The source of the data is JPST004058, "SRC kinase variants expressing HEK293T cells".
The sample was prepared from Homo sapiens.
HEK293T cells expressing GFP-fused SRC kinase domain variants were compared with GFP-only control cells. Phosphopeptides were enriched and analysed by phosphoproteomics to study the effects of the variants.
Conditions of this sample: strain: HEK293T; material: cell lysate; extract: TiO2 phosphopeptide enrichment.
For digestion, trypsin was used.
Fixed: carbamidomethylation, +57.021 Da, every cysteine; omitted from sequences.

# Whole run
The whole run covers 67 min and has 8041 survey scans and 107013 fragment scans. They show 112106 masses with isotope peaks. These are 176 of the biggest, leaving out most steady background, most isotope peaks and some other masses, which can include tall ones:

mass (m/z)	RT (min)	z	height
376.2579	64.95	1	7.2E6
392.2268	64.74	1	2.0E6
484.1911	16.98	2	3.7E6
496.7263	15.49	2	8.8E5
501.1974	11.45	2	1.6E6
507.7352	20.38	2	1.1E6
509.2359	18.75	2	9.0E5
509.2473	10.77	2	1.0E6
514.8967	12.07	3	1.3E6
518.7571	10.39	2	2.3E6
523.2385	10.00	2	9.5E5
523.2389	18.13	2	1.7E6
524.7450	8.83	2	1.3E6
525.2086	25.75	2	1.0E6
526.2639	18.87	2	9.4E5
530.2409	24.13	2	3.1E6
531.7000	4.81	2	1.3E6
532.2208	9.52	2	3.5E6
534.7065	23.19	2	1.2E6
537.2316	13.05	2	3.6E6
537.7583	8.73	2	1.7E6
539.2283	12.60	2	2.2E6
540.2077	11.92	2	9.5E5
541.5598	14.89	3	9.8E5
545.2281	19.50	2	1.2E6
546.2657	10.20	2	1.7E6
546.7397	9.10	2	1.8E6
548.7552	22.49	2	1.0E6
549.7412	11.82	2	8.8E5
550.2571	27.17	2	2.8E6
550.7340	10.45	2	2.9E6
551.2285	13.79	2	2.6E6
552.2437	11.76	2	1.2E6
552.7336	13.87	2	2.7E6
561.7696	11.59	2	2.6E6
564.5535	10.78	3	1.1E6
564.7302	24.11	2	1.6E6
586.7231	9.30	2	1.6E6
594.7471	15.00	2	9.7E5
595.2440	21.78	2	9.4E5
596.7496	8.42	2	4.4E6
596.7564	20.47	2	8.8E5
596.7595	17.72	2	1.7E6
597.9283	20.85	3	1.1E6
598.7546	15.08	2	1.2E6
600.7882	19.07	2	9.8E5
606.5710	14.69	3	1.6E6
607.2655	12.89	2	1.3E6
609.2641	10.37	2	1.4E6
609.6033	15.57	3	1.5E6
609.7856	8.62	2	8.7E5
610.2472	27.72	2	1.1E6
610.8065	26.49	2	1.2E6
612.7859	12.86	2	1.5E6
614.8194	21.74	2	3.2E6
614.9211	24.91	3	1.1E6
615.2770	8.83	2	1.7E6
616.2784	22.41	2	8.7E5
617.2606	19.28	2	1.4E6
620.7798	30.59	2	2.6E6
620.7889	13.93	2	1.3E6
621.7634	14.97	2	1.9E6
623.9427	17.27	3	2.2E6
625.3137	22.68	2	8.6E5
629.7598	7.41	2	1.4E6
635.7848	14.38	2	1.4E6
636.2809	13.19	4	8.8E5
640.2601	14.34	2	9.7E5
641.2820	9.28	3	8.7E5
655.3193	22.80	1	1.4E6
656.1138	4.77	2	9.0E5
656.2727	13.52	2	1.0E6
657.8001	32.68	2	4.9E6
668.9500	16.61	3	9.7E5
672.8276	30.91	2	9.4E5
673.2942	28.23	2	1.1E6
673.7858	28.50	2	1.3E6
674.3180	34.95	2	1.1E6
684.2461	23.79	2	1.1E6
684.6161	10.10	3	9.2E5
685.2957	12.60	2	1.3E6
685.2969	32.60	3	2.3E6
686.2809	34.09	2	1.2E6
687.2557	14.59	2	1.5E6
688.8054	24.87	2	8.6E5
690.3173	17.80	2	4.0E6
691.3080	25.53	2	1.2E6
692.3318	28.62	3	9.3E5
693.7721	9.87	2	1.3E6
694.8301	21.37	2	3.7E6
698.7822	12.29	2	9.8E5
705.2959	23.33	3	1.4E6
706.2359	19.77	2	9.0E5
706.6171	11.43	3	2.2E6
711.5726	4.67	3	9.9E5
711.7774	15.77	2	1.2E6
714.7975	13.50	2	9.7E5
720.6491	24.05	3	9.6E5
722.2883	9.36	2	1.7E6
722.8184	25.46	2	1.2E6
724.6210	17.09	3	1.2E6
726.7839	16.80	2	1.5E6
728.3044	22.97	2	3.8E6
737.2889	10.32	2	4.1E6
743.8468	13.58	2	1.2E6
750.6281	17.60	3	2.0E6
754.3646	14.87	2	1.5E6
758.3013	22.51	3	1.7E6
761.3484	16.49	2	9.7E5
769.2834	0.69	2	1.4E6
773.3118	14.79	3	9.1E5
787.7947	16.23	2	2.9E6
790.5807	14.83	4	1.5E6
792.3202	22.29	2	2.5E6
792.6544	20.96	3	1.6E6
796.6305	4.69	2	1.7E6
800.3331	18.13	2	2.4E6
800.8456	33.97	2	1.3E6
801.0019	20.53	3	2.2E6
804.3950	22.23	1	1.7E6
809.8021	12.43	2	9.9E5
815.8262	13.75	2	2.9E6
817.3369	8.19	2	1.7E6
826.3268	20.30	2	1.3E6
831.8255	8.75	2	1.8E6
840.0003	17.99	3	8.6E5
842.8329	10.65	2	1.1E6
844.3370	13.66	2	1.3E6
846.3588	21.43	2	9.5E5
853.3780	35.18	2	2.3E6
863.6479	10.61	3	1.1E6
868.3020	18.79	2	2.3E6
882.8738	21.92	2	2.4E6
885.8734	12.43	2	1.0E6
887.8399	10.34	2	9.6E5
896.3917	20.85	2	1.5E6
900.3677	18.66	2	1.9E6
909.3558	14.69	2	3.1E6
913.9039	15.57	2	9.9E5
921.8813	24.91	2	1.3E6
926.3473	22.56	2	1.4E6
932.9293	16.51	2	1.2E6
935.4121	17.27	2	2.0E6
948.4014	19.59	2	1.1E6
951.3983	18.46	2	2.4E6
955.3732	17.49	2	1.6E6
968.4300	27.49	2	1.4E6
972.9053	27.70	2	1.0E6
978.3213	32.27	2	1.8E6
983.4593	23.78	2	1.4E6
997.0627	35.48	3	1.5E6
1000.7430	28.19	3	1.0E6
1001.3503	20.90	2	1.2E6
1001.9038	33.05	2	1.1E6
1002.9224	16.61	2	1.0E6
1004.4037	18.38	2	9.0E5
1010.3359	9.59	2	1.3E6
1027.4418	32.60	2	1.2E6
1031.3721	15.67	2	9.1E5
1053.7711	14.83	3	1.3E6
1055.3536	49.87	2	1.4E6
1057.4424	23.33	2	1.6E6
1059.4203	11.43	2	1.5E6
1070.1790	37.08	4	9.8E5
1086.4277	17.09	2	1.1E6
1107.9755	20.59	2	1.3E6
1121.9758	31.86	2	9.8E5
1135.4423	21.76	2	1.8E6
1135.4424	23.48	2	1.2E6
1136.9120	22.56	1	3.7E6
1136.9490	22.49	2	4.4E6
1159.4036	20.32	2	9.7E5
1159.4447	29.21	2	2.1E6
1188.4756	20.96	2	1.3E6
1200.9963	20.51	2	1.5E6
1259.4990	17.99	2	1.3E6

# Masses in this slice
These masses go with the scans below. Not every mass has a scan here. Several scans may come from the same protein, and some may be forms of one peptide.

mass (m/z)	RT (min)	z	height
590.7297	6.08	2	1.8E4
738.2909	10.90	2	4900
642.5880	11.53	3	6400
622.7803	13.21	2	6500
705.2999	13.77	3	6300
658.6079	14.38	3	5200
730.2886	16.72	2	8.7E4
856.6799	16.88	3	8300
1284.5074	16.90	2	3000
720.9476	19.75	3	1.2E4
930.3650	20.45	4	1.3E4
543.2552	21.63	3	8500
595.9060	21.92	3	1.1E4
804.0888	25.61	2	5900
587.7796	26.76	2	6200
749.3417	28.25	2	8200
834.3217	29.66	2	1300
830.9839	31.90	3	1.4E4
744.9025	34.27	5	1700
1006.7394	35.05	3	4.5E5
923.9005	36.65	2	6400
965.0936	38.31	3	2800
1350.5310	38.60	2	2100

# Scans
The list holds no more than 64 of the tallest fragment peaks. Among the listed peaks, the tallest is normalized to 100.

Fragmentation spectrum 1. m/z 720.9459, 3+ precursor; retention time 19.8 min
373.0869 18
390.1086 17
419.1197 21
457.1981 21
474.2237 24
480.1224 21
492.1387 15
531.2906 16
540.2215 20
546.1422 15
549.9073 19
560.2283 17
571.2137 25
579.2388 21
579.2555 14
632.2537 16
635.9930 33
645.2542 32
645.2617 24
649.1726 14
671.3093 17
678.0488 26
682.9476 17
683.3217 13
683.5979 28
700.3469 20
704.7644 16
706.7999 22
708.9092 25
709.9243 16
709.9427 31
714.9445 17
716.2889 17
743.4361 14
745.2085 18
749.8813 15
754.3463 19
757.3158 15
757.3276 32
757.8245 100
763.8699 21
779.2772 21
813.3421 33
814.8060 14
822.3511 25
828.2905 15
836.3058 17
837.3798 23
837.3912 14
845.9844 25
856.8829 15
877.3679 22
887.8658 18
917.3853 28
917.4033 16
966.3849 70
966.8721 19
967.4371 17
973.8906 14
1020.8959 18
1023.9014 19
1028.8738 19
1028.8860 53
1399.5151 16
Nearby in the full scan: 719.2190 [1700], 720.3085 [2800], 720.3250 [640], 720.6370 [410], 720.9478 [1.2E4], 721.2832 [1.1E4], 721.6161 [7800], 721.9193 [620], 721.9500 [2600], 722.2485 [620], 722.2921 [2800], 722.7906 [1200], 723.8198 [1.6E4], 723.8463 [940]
Matches: no peptide assigned

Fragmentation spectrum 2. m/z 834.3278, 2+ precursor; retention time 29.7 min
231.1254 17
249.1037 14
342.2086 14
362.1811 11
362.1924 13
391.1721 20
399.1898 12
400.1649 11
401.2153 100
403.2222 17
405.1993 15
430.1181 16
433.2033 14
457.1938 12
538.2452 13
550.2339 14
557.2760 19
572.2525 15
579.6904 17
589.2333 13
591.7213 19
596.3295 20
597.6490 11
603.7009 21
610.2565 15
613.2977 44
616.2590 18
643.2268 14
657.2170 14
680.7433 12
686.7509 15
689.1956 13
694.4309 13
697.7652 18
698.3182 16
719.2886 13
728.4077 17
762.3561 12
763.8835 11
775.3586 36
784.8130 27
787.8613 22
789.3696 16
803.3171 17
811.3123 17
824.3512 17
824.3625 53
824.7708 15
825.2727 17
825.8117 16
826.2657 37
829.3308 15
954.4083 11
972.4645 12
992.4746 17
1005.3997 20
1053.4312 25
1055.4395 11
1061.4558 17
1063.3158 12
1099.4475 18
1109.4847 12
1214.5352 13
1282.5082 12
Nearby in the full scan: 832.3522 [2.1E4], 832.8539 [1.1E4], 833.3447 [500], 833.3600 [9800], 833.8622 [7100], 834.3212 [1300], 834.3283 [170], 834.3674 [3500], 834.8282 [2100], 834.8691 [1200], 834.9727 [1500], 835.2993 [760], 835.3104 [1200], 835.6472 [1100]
Matches:
1. WSNSGMY(+79.97)LASGGDDK 0.35
2. WSNSGMYLAS(+79.97)GGDDK 0.15
3. WSNS(+79.97)GMYLASGGDDK 0.05
These differ only in where the modification sits.
Protein: Protein HIRA (HIRA, P54198), if the peptide is right
Peak annotations (best match): 697.7652 is y13++, 762.3561 is y8, 825.8117 is p-NH3++, 1005.3997 is y9

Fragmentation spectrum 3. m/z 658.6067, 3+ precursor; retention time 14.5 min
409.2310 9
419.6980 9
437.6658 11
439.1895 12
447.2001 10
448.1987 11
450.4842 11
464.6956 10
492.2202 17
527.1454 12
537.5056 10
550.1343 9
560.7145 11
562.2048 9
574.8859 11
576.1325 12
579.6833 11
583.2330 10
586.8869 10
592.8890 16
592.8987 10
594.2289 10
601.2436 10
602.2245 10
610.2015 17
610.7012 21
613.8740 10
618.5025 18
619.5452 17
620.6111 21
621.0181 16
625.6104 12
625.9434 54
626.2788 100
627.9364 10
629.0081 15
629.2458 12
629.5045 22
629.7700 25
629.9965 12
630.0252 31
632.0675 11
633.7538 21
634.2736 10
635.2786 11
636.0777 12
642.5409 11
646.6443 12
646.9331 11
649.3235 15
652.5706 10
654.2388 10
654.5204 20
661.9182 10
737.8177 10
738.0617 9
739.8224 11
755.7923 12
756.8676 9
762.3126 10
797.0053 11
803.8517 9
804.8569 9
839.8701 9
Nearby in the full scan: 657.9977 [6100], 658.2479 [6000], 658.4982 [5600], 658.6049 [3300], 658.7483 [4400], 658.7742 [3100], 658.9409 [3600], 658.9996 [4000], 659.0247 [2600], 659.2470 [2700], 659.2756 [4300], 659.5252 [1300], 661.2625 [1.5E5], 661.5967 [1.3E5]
Matches: no peptide assigned

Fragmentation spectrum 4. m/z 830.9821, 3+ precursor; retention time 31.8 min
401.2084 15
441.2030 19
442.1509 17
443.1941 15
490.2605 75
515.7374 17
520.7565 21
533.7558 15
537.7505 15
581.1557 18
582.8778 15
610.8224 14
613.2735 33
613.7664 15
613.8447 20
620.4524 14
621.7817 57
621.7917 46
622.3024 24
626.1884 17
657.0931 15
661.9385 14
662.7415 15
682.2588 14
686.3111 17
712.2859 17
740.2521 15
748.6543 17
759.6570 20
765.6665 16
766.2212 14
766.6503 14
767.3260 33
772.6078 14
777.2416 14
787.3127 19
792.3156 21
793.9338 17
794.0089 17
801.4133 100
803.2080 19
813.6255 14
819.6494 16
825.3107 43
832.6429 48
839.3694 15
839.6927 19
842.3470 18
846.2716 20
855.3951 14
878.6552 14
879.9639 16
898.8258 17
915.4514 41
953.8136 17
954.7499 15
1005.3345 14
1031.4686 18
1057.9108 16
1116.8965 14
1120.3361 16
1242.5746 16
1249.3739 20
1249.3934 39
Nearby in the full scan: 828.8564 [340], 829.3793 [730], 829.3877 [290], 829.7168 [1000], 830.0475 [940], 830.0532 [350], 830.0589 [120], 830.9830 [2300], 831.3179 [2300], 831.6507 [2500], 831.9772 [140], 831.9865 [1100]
Matches:
1. QHY(+79.97)LS(+79.97)SEDEPDDNPDVLDSR 0.50
2. QHY(+79.97)LSS(+79.97)EDEPDDNPDVLDSR 0.35
3. QHYLS(+79.97)S(+79.97)EDEPDDNPDVLDSR 0.05
These differ only in where the modification sits.
Protein: Biorientation of chromosomes in cell division protein 1-like 1 (BOD1L1, Q8NFC6)
Peak annotations (best match): 401.2084 is y7++, 490.2605 is y4, 515.7374 is y9++, 613.2735 is y11-NH3++, 621.7817 is y11++, 686.3111 is y12++, 801.4133 is y7, 825.3107 is p-NH3+++, 915.4514 is y8, 1120.3361 is b8, 1242.5746 is y11, 1249.3739 is b9

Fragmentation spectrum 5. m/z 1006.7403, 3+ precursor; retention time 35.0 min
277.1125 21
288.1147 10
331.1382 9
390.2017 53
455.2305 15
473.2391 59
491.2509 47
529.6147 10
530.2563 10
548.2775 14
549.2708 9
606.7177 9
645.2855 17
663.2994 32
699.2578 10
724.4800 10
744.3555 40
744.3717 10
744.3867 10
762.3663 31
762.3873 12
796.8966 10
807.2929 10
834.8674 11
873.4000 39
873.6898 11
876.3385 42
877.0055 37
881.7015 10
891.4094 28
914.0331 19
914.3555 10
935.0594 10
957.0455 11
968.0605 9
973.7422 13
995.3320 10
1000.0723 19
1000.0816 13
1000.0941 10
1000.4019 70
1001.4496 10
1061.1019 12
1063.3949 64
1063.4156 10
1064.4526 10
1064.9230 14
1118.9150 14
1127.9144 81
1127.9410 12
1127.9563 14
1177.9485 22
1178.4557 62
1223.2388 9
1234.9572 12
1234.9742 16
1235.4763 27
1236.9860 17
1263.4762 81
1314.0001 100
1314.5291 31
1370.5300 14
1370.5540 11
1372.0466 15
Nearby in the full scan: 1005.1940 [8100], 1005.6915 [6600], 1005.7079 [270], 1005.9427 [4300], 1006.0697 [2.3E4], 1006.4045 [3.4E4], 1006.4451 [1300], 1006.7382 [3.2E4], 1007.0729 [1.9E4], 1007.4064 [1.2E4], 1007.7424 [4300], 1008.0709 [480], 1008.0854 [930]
Matches: not identified

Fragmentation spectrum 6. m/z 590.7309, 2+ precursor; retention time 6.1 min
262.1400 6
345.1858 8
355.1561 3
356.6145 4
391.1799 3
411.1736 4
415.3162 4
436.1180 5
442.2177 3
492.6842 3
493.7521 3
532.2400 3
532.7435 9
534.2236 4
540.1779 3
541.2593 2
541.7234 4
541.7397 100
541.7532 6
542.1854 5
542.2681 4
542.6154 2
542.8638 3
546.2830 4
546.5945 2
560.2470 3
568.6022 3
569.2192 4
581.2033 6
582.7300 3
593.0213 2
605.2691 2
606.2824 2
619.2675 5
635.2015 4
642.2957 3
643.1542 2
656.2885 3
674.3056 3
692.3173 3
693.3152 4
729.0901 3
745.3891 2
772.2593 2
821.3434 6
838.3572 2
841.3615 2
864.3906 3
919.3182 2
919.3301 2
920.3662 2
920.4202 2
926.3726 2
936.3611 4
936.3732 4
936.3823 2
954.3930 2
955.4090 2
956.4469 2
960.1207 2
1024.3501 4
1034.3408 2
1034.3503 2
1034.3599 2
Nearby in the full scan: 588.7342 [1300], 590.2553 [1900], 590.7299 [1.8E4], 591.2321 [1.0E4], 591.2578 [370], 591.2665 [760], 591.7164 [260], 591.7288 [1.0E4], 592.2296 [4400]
Matches:
1. RSES(+79.97)YSEDK 0.65
2. RS(+79.97)ESYSEDK 0.30
These differ only in where the modification sits.
Protein: Biorientation of chromosomes in cell division protein 1-like 1 (BOD1L1, Q8NFC6)
Peak annotations (best match): 262.1400 is y2, 345.1858 is a3, 391.1799 is y3, 411.1736 is b7-H3PO4++, 540.1779 is b4, 541.7397 is p-H3PO4++, 605.2691 is b5-H3PO4, 772.2593 is b6-H2O, 821.3434 is b7-H3PO4, 919.3182 is b7, 926.3726 is y8-H3PO4, 936.3732 is b8-H3PO4, 1024.3501 is y8, 1034.3503 is b8

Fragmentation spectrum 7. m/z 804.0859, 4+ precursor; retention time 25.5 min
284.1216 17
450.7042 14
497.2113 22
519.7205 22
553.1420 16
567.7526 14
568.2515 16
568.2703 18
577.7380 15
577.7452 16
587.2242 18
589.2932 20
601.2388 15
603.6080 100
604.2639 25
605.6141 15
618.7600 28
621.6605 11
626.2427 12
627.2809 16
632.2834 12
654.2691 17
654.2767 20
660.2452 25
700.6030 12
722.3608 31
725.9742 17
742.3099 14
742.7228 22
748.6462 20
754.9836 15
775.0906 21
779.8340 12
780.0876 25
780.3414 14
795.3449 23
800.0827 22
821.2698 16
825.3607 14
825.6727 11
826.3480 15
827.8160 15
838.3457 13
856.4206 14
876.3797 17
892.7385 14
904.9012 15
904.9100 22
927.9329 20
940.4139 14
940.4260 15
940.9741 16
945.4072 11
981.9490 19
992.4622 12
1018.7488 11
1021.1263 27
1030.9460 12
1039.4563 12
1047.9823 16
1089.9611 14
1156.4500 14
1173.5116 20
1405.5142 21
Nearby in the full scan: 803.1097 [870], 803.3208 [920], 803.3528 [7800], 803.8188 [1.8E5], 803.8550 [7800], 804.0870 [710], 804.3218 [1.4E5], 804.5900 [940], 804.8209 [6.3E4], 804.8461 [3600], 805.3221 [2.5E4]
Matches:
1. SHMSGSPGPGGS(+79.97)NTAPST(+79.97)PVIGGSDKPGMEEK 0.15
2. SHMSGSPGPGGSNT(+79.97)APST(+79.97)PVIGGSDKPGMEEK 0.10
3. SHMSGSPGPGGS(+79.97)NTAPS(+79.97)TPVIGGSDKPGMEEK 0.05
4. SHMSGS(+79.97)PGPGGSNTAPST(+79.97)PVIGGSDKPGMEEK 0.05
These differ only in where the modification sits.
Protein: Extended synaptotagmin-2 (ESYT2, A0FGR8), if the peptide is right
Peak annotations (best match): 567.7526 is y11++, 568.2515 is y11++ M+1, 587.2242 is b6, 603.6080 is y17+++, 618.7600 is b14-H3PO4++, 627.2809 is y18+++, 654.2767 is b15-H3PO4++, 722.3608 is y14++, 838.3457 is b9, 876.3797 is y26+++, 904.9100 is y17++, 940.4260 is y18++, 981.9490 is y19-H2O++, 1039.4563 is y20-NH3++, 1047.9823 is y20++, 1405.5142 is b15

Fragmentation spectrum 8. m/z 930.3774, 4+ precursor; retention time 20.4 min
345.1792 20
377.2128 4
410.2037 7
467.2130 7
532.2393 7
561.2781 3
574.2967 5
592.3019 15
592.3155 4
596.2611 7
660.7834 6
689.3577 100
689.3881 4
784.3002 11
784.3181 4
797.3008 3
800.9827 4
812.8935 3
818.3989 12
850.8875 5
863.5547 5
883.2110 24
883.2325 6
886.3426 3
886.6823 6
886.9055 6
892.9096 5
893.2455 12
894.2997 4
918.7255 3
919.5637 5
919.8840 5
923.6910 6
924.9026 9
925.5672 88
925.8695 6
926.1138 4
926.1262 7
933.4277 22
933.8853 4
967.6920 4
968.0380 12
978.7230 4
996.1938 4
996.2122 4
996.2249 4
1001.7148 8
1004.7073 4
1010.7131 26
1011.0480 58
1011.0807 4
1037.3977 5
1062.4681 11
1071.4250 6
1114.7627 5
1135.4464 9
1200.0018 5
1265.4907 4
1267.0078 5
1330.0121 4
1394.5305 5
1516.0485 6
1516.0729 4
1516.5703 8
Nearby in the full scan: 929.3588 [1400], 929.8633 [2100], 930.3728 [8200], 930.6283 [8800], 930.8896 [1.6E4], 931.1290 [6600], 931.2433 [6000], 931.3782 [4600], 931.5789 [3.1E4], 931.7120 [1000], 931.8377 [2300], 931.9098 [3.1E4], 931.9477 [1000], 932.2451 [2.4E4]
Matches:
1. S(+79.97)VSDPVEDKKEQESDEEEEEEEEDEPSGATTR 0.35
2. SVSDPVEDKKEQES(+79.97)DEEEEEEEEDEPSGATTR 0.30
3. SVS(+79.97)DPVEDKKEQESDEEEEEEEEDEPSGATTR 0.25
These differ only in where the modification sits.
Protein: Biorientation of chromosomes in cell division protein 1-like 1 (BOD1L1, Q8NFC6)
Peak annotations (best match): 345.1792 is y7++, 377.2128 is y3, 467.2130 is y9++, 574.2967 is y6-H2O, 592.3019 is y6, 596.2611 is y11++, 660.7834 is y12++, 689.3577 is y7, 818.3989 is y8, 886.3426 is b22+++, 886.6823 is b22+++ M+1, 925.8695 is p-H2O++++, 926.1138 is p-NH3++++, 926.1262 is p-H2O++++ M+1, 933.4277 is y9, 967.6920 is b24+++, 1010.7131 is b25+++, 1011.0480 is b25+++ M+1, 1062.4681 is y10, 1114.7627 is b29+++, 1135.4464 is b19++

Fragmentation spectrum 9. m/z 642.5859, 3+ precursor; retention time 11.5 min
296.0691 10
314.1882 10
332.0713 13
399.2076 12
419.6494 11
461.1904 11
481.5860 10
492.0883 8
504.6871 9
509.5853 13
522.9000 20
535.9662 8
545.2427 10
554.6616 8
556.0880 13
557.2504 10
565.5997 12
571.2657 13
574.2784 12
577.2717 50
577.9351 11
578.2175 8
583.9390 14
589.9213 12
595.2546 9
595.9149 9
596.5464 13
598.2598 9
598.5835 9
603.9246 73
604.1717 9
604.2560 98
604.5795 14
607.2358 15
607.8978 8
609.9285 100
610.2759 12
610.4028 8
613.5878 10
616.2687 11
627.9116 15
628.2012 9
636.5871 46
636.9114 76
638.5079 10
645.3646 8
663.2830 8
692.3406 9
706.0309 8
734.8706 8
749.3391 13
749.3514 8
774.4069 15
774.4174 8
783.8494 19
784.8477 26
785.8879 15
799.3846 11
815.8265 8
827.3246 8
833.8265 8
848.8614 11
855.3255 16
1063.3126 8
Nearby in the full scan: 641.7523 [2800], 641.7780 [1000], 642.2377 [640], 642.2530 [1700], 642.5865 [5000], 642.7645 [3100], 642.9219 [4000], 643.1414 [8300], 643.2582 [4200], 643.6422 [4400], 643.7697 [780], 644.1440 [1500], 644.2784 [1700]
Matches:
1. CTS(+79.97)PRSS(+79.97)DTEENVKR 0.50
2. CTS(+79.97)PRS(+79.97)SDTEENVKR 0.30
3. CTS(+79.97)PRSSDT(+79.97)EENVKR 0.10
These differ only in where the modification sits.
Protein: Myc proto-oncogene protein (MYC, P01106)
Peak annotations (best match): 314.1882 is y5-H2O++, 419.6494 is b7-H3PO4++, 609.9285 is p-H3PO4+++, 636.5871 is p-H2O+++, 636.9114 is p-NH3+++, 645.3646 is y5, 749.3391 is y12++, 774.4069 is y6, 783.8494 is y13-H3PO4++, 827.3246 is b14-H3PO4++

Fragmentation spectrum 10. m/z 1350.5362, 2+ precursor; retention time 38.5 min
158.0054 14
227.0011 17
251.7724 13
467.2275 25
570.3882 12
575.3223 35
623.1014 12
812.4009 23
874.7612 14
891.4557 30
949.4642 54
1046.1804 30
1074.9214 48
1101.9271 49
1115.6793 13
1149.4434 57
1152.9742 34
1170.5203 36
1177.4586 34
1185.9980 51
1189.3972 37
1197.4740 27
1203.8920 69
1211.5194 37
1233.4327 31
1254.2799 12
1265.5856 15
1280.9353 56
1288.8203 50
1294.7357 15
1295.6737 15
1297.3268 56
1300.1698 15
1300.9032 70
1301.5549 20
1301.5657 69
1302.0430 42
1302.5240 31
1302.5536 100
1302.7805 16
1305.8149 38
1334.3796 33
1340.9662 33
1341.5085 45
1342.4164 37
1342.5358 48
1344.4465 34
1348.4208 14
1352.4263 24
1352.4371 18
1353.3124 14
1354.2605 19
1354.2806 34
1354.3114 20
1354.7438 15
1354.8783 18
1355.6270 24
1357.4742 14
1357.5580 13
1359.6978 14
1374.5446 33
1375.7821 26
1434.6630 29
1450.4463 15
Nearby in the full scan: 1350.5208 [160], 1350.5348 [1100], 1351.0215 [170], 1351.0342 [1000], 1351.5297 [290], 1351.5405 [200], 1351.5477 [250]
Matches:
1. S(+79.97)EDSLLRNSDEEES(+79.97)ASESELWK 0.30
2. S(+79.97)EDSLLRNSDEEESASES(+79.97)ELWK 0.15
3. S(+79.97)EDSLLRNSDEEESAS(+79.97)ESELWK 0.10
These differ only in where the modification sits.
Protein: Protein FRA10AC1 (FRA10AC1, Q70Z53), if the peptide is right
Peak annotations (best match): 575.3223 is y4, 949.4642 is y8, 1197.4740 is b10, 1301.5549 is p-H3PO4++, 1341.5085 is p-H2O++, 1374.5446 is y11

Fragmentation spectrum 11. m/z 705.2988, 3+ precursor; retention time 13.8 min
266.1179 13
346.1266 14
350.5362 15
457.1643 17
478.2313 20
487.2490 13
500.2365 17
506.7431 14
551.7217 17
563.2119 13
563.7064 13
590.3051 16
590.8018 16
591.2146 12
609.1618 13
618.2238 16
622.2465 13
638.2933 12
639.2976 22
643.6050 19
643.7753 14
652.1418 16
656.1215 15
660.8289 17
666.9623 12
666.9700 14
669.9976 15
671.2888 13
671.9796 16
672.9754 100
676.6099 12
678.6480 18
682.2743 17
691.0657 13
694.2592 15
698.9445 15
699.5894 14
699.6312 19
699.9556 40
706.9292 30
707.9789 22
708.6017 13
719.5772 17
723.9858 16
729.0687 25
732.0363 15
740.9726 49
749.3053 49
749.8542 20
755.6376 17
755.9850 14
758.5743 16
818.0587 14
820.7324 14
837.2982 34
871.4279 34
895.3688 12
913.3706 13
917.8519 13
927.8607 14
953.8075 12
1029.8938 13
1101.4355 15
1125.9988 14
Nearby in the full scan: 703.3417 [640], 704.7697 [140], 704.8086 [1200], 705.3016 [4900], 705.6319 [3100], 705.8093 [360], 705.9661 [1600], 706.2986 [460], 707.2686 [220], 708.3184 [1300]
Matches:
1. (-17.03)-QEDTENHPKT(+79.97)PESAPENK 0.60
Protein: Msx2-interacting protein (SPEN, Q96T58), if the peptide is right
Peak annotations: 457.1643 is b4, 487.2490 is y4, 590.3051 is y11-H3PO4++, 590.8018 is y11-H3PO4++ M+1, 622.2465 is b10++, 639.2976 is y11++, 699.6312 is p-NH3+++, 837.2982 is b7, 871.4279 is y8

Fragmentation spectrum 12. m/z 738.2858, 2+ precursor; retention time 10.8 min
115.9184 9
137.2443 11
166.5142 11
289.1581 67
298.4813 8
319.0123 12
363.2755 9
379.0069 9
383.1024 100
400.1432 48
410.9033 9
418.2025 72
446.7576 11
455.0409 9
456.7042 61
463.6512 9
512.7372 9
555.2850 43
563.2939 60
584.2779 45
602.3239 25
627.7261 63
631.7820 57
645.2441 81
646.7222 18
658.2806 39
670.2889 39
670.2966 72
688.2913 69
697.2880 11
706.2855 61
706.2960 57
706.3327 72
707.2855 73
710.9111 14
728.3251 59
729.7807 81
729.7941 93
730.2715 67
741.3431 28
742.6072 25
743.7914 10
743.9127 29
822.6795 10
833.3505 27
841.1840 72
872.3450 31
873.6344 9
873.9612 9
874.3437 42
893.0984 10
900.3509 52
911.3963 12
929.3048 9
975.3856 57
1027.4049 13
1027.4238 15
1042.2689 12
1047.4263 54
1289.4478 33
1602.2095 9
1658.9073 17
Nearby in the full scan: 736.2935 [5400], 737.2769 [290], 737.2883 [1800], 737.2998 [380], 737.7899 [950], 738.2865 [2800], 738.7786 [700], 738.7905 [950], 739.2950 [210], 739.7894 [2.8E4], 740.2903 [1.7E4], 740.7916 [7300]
Matches:
1. SVY(+79.97)ATM(+15.99)GDHENR 0.55
2. S(+79.97)VYATM(+15.99)GDHENR 0.40
These differ only in where the modification sits.
Protein: Msx2-interacting protein (SPEN, Q96T58)
Peak annotations (best match): 289.1581 is y2, 418.2025 is y3, 645.2441 is y10++, 670.2889 is y5, 706.2855 is p-CH4SO++, 729.7807 is p-NH3++, 874.3437 is y7, 911.3963 is y8-CH4SO, 975.3856 is y8, 1289.4478 is y10

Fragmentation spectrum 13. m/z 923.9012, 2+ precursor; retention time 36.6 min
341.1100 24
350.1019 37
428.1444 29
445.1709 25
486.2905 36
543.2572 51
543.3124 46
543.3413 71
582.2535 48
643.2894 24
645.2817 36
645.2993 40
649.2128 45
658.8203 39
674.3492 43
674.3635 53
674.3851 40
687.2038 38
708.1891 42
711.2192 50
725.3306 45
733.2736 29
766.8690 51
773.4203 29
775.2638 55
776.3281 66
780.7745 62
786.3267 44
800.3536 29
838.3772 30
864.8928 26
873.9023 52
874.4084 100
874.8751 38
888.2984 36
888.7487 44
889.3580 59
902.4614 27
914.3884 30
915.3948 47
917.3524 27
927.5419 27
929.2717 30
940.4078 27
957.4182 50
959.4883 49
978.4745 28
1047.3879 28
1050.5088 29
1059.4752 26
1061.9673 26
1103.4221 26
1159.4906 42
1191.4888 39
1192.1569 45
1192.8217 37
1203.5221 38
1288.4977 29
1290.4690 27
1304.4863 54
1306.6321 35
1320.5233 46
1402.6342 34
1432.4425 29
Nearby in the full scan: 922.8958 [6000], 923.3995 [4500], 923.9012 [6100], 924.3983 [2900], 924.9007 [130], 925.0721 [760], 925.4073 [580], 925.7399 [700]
Matches:
1. NGSGELS(+79.97)YGEVMGPLEK 0.50
2. NGSGELSY(+79.97)GEVMGPLEK 0.45
These differ only in where the modification sits.
Protein: Sal-like protein 2 (SALL2, Q9Y467)
Peak annotations (best match): 428.1444 is b5-NH3, 445.1709 is b5, 486.2905 is y4, 543.3124 is y5, 645.2817 is y11++, 674.3492 is y6, 773.4203 is y7, 786.3267 is y14-NH3++, 838.3772 is y15++, 888.2984 is b8, 902.4614 is y8, 915.3948 is p-NH3++, 959.4883 is y9, 1304.4863 is b12, 1402.6342 is y12

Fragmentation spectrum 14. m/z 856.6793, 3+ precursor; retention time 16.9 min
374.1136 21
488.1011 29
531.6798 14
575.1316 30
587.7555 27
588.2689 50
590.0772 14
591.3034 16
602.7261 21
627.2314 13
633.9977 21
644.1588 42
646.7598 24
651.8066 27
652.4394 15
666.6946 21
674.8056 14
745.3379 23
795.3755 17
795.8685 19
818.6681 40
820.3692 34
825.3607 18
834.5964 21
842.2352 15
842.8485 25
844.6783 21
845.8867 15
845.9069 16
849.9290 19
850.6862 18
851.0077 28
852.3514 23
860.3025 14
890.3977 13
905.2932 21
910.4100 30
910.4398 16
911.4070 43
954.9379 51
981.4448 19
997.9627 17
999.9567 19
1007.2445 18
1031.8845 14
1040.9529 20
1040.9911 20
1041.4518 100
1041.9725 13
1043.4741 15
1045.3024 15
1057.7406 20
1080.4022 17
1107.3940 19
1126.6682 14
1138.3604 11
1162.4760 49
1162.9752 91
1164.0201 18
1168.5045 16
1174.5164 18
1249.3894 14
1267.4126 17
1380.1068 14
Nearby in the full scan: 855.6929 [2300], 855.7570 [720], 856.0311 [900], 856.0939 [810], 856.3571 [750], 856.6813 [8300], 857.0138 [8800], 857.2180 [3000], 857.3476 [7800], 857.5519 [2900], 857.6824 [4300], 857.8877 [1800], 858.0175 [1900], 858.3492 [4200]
Matches:
1. DEY(+79.97)SSSETTGEKPEQNDDDTIK 0.90
Protein: Biorientation of chromosomes in cell division protein 1-like 1 (BOD1L1, Q8NFC6)
Peak annotations: 488.1011 is b3, 575.1316 is b4, 587.7555 is y10++, 591.3034 is y5, 644.1588 is b5-H2O, 651.8066 is y11++, 795.3755 is y14++, 820.3692 is y7, 845.8867 is y15++, 850.6862 is p-H2O+++, 851.0077 is p-NH3+++, 910.4100 is y16++, 1040.9529 is y19++, 1162.4760 is y20++, 1162.9752 is y20++ M+1, 1174.5164 is y10

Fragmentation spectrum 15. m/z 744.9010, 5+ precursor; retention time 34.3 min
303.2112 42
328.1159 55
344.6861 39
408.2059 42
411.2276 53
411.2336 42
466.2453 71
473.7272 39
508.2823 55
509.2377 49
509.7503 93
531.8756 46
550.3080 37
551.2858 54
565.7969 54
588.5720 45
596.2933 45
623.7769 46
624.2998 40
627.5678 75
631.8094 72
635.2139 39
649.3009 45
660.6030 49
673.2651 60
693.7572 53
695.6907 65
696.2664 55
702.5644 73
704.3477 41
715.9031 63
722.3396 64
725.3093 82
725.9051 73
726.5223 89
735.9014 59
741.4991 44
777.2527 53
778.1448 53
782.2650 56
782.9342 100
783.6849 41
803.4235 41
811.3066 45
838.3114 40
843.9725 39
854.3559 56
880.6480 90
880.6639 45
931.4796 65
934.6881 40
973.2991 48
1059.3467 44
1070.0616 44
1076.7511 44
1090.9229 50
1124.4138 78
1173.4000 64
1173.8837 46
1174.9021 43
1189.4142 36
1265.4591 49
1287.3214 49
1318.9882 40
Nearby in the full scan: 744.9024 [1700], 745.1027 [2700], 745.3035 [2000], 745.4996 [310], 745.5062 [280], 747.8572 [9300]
Matches: unassigned

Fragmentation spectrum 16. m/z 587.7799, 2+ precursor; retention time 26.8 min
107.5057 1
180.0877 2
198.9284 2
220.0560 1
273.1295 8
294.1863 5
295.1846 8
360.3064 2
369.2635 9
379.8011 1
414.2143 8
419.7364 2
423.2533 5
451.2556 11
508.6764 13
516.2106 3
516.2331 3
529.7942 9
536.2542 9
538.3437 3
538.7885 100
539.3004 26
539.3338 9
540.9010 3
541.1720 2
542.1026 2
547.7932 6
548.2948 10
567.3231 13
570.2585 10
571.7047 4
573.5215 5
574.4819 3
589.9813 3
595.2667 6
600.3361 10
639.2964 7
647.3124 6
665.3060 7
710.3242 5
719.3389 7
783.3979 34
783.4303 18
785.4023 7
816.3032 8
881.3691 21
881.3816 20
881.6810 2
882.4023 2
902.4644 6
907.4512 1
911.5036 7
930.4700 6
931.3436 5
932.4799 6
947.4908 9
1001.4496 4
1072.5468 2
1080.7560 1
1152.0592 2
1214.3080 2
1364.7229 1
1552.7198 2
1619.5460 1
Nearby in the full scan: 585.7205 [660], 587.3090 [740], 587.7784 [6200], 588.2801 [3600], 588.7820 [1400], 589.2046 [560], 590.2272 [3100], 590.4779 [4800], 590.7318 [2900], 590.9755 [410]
Matches:
1. VRLS(+79.97)ETDFK 0.99
Protein: Pre-mRNA-splicing regulator WTAP (WTAP, Q15007)
Peak annotations: 294.1863 is y2, 369.2635 is b3, 536.2542 is b4, 538.7885 is p-H3PO4++, 567.3231 is b5-H3PO4, 639.2964 is y5, 665.3060 is b5, 783.3979 is b7-H3PO4, 881.3816 is b7, 930.4700 is b8-H3PO4

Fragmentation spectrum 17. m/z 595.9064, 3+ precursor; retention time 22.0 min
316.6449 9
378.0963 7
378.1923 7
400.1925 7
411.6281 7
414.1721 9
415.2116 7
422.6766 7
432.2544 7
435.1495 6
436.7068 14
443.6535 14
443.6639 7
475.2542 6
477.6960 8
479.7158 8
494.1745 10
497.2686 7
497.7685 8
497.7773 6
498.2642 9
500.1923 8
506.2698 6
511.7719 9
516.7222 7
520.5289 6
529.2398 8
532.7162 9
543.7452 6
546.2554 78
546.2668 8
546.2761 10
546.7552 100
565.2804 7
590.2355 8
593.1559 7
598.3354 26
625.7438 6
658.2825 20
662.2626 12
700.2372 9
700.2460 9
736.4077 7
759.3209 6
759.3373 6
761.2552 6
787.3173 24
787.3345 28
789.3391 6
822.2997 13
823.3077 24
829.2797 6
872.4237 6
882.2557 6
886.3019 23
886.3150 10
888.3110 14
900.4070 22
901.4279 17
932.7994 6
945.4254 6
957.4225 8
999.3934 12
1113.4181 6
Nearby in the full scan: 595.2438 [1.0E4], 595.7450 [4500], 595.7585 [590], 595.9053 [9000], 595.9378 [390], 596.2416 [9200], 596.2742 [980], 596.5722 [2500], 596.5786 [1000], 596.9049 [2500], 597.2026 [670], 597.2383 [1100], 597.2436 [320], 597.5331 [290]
Matches:
1. DQREEELGEY(+79.97)YM(+15.99)K 0.55
2. DQREEELGEYY(+79.97)M(+15.99)K 0.40
These differ only in where the modification sits.
Protein: Transcription elongation factor SPT5 (SUPT5H, O00267)
Peak annotations (best match): 400.1925 is b3, 443.6535 is y6++, 500.1923 is y7++, 529.2398 is b4, 543.7452 is b9++, 590.2355 is p-NH3+++, 658.2825 is b5, 700.2372 is y4, 759.3209 is a6, 787.3173 is b6, 822.2997 is y6-CH4SO, 829.2797 is y5, 886.3019 is y6, 900.4070 is b7, 957.4225 is b8, 999.3934 is y7

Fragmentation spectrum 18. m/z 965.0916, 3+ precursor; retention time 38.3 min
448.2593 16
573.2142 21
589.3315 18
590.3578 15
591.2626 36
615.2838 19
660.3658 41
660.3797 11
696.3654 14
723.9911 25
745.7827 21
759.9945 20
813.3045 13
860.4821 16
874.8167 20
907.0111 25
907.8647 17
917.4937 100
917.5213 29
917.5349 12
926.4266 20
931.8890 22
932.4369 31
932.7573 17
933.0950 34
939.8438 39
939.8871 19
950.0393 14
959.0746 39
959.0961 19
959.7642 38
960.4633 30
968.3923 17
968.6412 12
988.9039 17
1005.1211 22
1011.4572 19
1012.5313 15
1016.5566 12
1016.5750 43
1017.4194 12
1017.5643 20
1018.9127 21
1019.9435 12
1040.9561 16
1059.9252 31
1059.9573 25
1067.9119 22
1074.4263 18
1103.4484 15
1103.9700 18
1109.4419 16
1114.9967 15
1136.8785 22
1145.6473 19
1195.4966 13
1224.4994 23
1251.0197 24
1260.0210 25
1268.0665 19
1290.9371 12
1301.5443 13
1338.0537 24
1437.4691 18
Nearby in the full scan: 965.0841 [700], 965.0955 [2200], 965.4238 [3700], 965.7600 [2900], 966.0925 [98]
Matches:
1. AISVRGDS(+79.97)EEAS(+79.97)GAEEEVGTVAAAATAGK 0.45
2. AIS(+79.97)VRGDSEEAS(+79.97)GAEEEVGTVAAAATAGK 0.35
3. AIS(+79.97)VRGDS(+79.97)EEASGAEEEVGTVAAAATAGK 0.05
These differ only in where the modification sits.
Protein: Sal-like protein 2 (SALL2, Q9Y467)
Peak annotations (best match): 589.3315 is y7, 660.3658 is y8, 745.7827 is b14++, 860.4821 is y10, 874.8167 is b16++, 917.4937 is y11, 932.4369 is p-H3PO4+++, 939.8871 is b18-H3PO4++, 959.0746 is p-H2O+++, 968.3923 is b19-H3PO4++, 1016.5750 is y12, 1018.9127 is b20-H3PO4++, 1067.9119 is b20++, 1103.9700 is b22-H3PO4++, 1195.4966 is b11, 1251.0197 is b25-NH3++, 1301.5443 is b26-NH3++

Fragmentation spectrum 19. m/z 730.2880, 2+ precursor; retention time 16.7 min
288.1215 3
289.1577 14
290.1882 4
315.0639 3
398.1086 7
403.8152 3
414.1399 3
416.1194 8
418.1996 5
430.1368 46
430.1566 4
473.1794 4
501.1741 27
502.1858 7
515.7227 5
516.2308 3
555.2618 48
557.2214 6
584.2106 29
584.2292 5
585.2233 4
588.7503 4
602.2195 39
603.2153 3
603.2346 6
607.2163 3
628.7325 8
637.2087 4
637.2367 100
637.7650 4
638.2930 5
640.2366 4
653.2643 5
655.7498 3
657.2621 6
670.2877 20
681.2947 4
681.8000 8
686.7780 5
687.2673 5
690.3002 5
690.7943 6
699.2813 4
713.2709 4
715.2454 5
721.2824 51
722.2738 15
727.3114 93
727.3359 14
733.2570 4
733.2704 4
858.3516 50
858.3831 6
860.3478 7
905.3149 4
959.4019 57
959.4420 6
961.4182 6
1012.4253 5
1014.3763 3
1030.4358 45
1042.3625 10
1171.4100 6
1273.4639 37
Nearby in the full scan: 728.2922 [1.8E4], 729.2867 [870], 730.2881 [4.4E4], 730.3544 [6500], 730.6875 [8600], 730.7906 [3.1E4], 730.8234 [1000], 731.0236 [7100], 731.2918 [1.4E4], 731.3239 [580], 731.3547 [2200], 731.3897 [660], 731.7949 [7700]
Matches:
1. SVY(+79.97)ATMGDHENR 0.99
Protein: Msx2-interacting protein (SPEN, Q96T58)
Peak annotations: 289.1577 is y2, 398.1086 is internal-Y(+79.97)AT-H2O, 414.1399 is internal-VY(+79.97)A, 416.1194 is internal-Y(+79.97)AT, 418.1996 is y3, 430.1368 is b3, 473.1794 is a4, 501.1741 is b4, 515.7227 is y9++, 555.2618 is y4, 584.2106 is b5-H2O, 602.2195 is b5, 628.7325 is y10-NH3++, 637.2367 is y10++, 653.2643 is y5-NH3, 670.2877 is y5, 681.2947 is p-H3PO4++, 686.7780 is y11++, 715.2454 is b6-H2O, 721.2824 is p-H2O++, 727.3114 is y6, 733.2570 is b6, 858.3516 is y7, 905.3149 is b8, 959.4019 is y8, 1012.4253 is y9-H2O, 1014.3763 is a9, 1030.4358 is y9, 1042.3625 is b9, 1171.4100 is b10, 1273.4639 is y10

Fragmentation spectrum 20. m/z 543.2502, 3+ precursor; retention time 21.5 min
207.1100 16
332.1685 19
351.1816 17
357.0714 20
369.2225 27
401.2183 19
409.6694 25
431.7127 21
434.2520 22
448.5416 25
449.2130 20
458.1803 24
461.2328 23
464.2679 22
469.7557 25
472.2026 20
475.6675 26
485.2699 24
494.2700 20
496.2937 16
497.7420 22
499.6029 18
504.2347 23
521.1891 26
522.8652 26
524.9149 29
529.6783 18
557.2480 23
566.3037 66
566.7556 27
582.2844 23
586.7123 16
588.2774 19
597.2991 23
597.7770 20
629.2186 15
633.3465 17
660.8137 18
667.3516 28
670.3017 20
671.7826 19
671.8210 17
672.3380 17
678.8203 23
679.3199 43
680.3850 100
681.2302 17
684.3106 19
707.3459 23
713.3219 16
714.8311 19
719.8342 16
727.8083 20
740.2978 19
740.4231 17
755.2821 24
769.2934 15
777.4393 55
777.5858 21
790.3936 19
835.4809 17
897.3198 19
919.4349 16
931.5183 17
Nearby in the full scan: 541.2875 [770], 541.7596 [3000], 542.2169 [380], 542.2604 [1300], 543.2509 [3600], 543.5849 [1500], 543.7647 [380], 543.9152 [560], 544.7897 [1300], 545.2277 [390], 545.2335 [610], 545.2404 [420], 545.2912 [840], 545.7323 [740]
Matches:
1. GGGGGPAY(+79.97)GPPPSLHAR 0.90
Protein: Msx2-interacting protein (SPEN, Q96T58)
Peak annotations: 566.3037 is y5-NH3, 671.8210 is y12++, 680.3850 is y6, 719.8342 is y14-H2O++, 777.4393 is y7, 931.5183 is y9

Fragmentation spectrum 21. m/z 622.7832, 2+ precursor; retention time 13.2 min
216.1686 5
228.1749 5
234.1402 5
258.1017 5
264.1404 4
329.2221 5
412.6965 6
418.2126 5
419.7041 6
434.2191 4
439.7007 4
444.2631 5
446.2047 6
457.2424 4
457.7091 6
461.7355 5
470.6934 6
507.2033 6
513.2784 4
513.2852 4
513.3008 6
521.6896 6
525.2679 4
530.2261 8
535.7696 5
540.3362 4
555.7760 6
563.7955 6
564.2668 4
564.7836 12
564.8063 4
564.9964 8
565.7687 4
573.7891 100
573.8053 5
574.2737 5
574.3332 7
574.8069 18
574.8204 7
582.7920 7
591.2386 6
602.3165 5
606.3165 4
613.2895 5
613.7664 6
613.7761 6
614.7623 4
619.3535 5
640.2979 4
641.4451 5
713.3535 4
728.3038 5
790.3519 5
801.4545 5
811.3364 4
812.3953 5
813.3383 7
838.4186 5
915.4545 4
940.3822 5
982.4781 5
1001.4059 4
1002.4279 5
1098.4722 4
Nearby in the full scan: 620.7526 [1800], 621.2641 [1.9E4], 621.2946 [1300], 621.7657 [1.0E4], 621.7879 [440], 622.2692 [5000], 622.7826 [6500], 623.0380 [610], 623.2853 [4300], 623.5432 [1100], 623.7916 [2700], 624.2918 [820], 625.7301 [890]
Matches:
1. SRLSS(+79.97)AEEASK 0.70
2. SRLS(+79.97)SAEEASK 0.20
3. S(+79.97)RLSSAEEASK 0.10
These differ only in where the modification sits.
Protein: Protein FRA10AC1 (FRA10AC1, Q70Z53)
Peak annotations (best match): 234.1402 is y2, 434.2191 is y4, 444.2631 is b4, 470.6934 is b8++, 513.2784 is b5-H3PO4, 573.7891 is p-H3PO4++, 613.7761 is p-H2O++, 713.3535 is b7-H3PO4, 790.3519 is y8-H3PO4, 811.3364 is b7, 940.3822 is b8, 1001.4059 is y9

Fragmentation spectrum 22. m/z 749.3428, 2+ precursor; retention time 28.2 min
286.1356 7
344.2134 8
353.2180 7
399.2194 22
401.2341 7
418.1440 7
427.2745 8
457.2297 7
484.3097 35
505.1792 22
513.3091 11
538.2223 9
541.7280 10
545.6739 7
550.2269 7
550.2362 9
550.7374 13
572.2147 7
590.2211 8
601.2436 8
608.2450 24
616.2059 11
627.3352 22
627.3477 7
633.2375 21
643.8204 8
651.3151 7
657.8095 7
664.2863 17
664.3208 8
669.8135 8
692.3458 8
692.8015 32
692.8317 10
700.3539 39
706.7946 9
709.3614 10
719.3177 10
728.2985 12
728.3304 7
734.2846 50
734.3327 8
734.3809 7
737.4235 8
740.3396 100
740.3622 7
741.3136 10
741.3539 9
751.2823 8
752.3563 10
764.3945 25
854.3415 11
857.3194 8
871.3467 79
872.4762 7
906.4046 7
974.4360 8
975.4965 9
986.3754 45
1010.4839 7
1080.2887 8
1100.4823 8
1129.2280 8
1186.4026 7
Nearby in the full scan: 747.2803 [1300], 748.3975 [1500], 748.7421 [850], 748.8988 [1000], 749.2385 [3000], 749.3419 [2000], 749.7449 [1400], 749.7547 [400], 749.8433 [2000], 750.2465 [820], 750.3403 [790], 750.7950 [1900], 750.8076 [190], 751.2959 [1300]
Matches:
1. IGIDIDHTQSY(+79.97)R 0.99
Protein: Msx2-interacting protein (SPEN, Q96T58)
Peak annotations: 399.2194 is b4, 418.1440 is y2, 457.2297 is internal-IDID, 505.1792 is y3, 550.2362 is y8++, 616.2059 is y4-NH3, 627.3352 is b6, 633.2375 is y4, 664.2863 is y10++, 692.8015 is y11++, 700.3539 is p-H3PO4++, 734.2846 is y5, 740.3396 is p-H2O++, 764.3945 is b7, 871.3467 is y6, 975.4965 is b9-H2O, 986.3754 is y7

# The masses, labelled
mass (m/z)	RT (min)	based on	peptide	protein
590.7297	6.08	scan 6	RSES(+79.97)YSEDK (site uncertain)	BOD1L1
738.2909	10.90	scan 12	SVY(+79.97)ATM(+15.99)GDHENR (site uncertain)	SPEN
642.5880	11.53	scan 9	CTS(+79.97)PRSS(+79.97)DTEENVKR (site uncertain)	MYC
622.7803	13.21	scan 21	SRLSS(+79.97)AEEASK (site uncertain)	FRA10AC1
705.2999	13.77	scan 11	(-17.03)-QEDTENHPKT(+79.97)PESAPENK (uncertain)	SPEN, if the peptide is right
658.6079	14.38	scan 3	unlabelled	-
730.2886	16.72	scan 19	SVY(+79.97)ATMGDHENR	SPEN
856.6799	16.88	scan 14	DEY(+79.97)SSSETTGEKPEQNDDDTIK	BOD1L1
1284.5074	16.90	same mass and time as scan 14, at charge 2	DEY(+79.97)SSSETTGEKPEQNDDDTIK	BOD1L1
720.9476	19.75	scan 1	unlabelled	-
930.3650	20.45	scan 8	S(+79.97)VSDPVEDKKEQESDEEEEEEEEDEPSGATTR (site uncertain)	BOD1L1
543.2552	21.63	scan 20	GGGGGPAY(+79.97)GPPPSLHAR	SPEN
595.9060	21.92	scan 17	DQREEELGEY(+79.97)YM(+15.99)K (site uncertain)	SUPT5H
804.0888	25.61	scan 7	SHMSGSPGPGGS(+79.97)NTAPST(+79.97)PVIGGSDKPGMEEK (only a guess)	ESYT2, if the peptide is right
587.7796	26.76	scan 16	VRLS(+79.97)ETDFK	WTAP
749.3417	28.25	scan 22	IGIDIDHTQSY(+79.97)R	SPEN
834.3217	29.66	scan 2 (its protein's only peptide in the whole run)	WSNSGMY(+79.97)LASGGDDK (only a guess)	HIRA, if the peptide is right (rests on one peptide)
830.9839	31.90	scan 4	QHY(+79.97)LS(+79.97)SEDEPDDNPDVLDSR (site uncertain)	BOD1L1
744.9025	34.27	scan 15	unlabelled	-
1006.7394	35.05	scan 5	unlabelled	-
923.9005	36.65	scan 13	NGSGELS(+79.97)YGEVMGPLEK (site uncertain)	SALL2
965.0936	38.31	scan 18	AISVRGDS(+79.97)EEAS(+79.97)GAEEEVGTVAAAATAGK (site uncertain)	SALL2
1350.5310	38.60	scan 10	S(+79.97)EDSLLRNSDEEES(+79.97)ASESELWK (only a guess)	FRA10AC1, if the peptide is right

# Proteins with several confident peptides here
- Scans 4, 6, 8 and 14: 4 peptides of Biorientation of chromosomes in cell division protein 1-like 1 (BOD1L1, Q8NFC6). These scans cover residues 867-875, 2775-2794, 2840-2861 and 2973-3004 of its 3051 residues.
- Scans 12, 19, 20 and 22: 3 peptides of Msx2-interacting protein (SPEN, Q96T58). These scans cover residues 109-125, 1159-1170 and 1906-1917 of its 3664 residues. Scan 11 may belong here too.
- Scans 13 and 18: 2 peptides of Sal-like protein 2 (SALL2, Q9Y467). These scans cover residues 352-368 and 795-823 of its 1007 residues.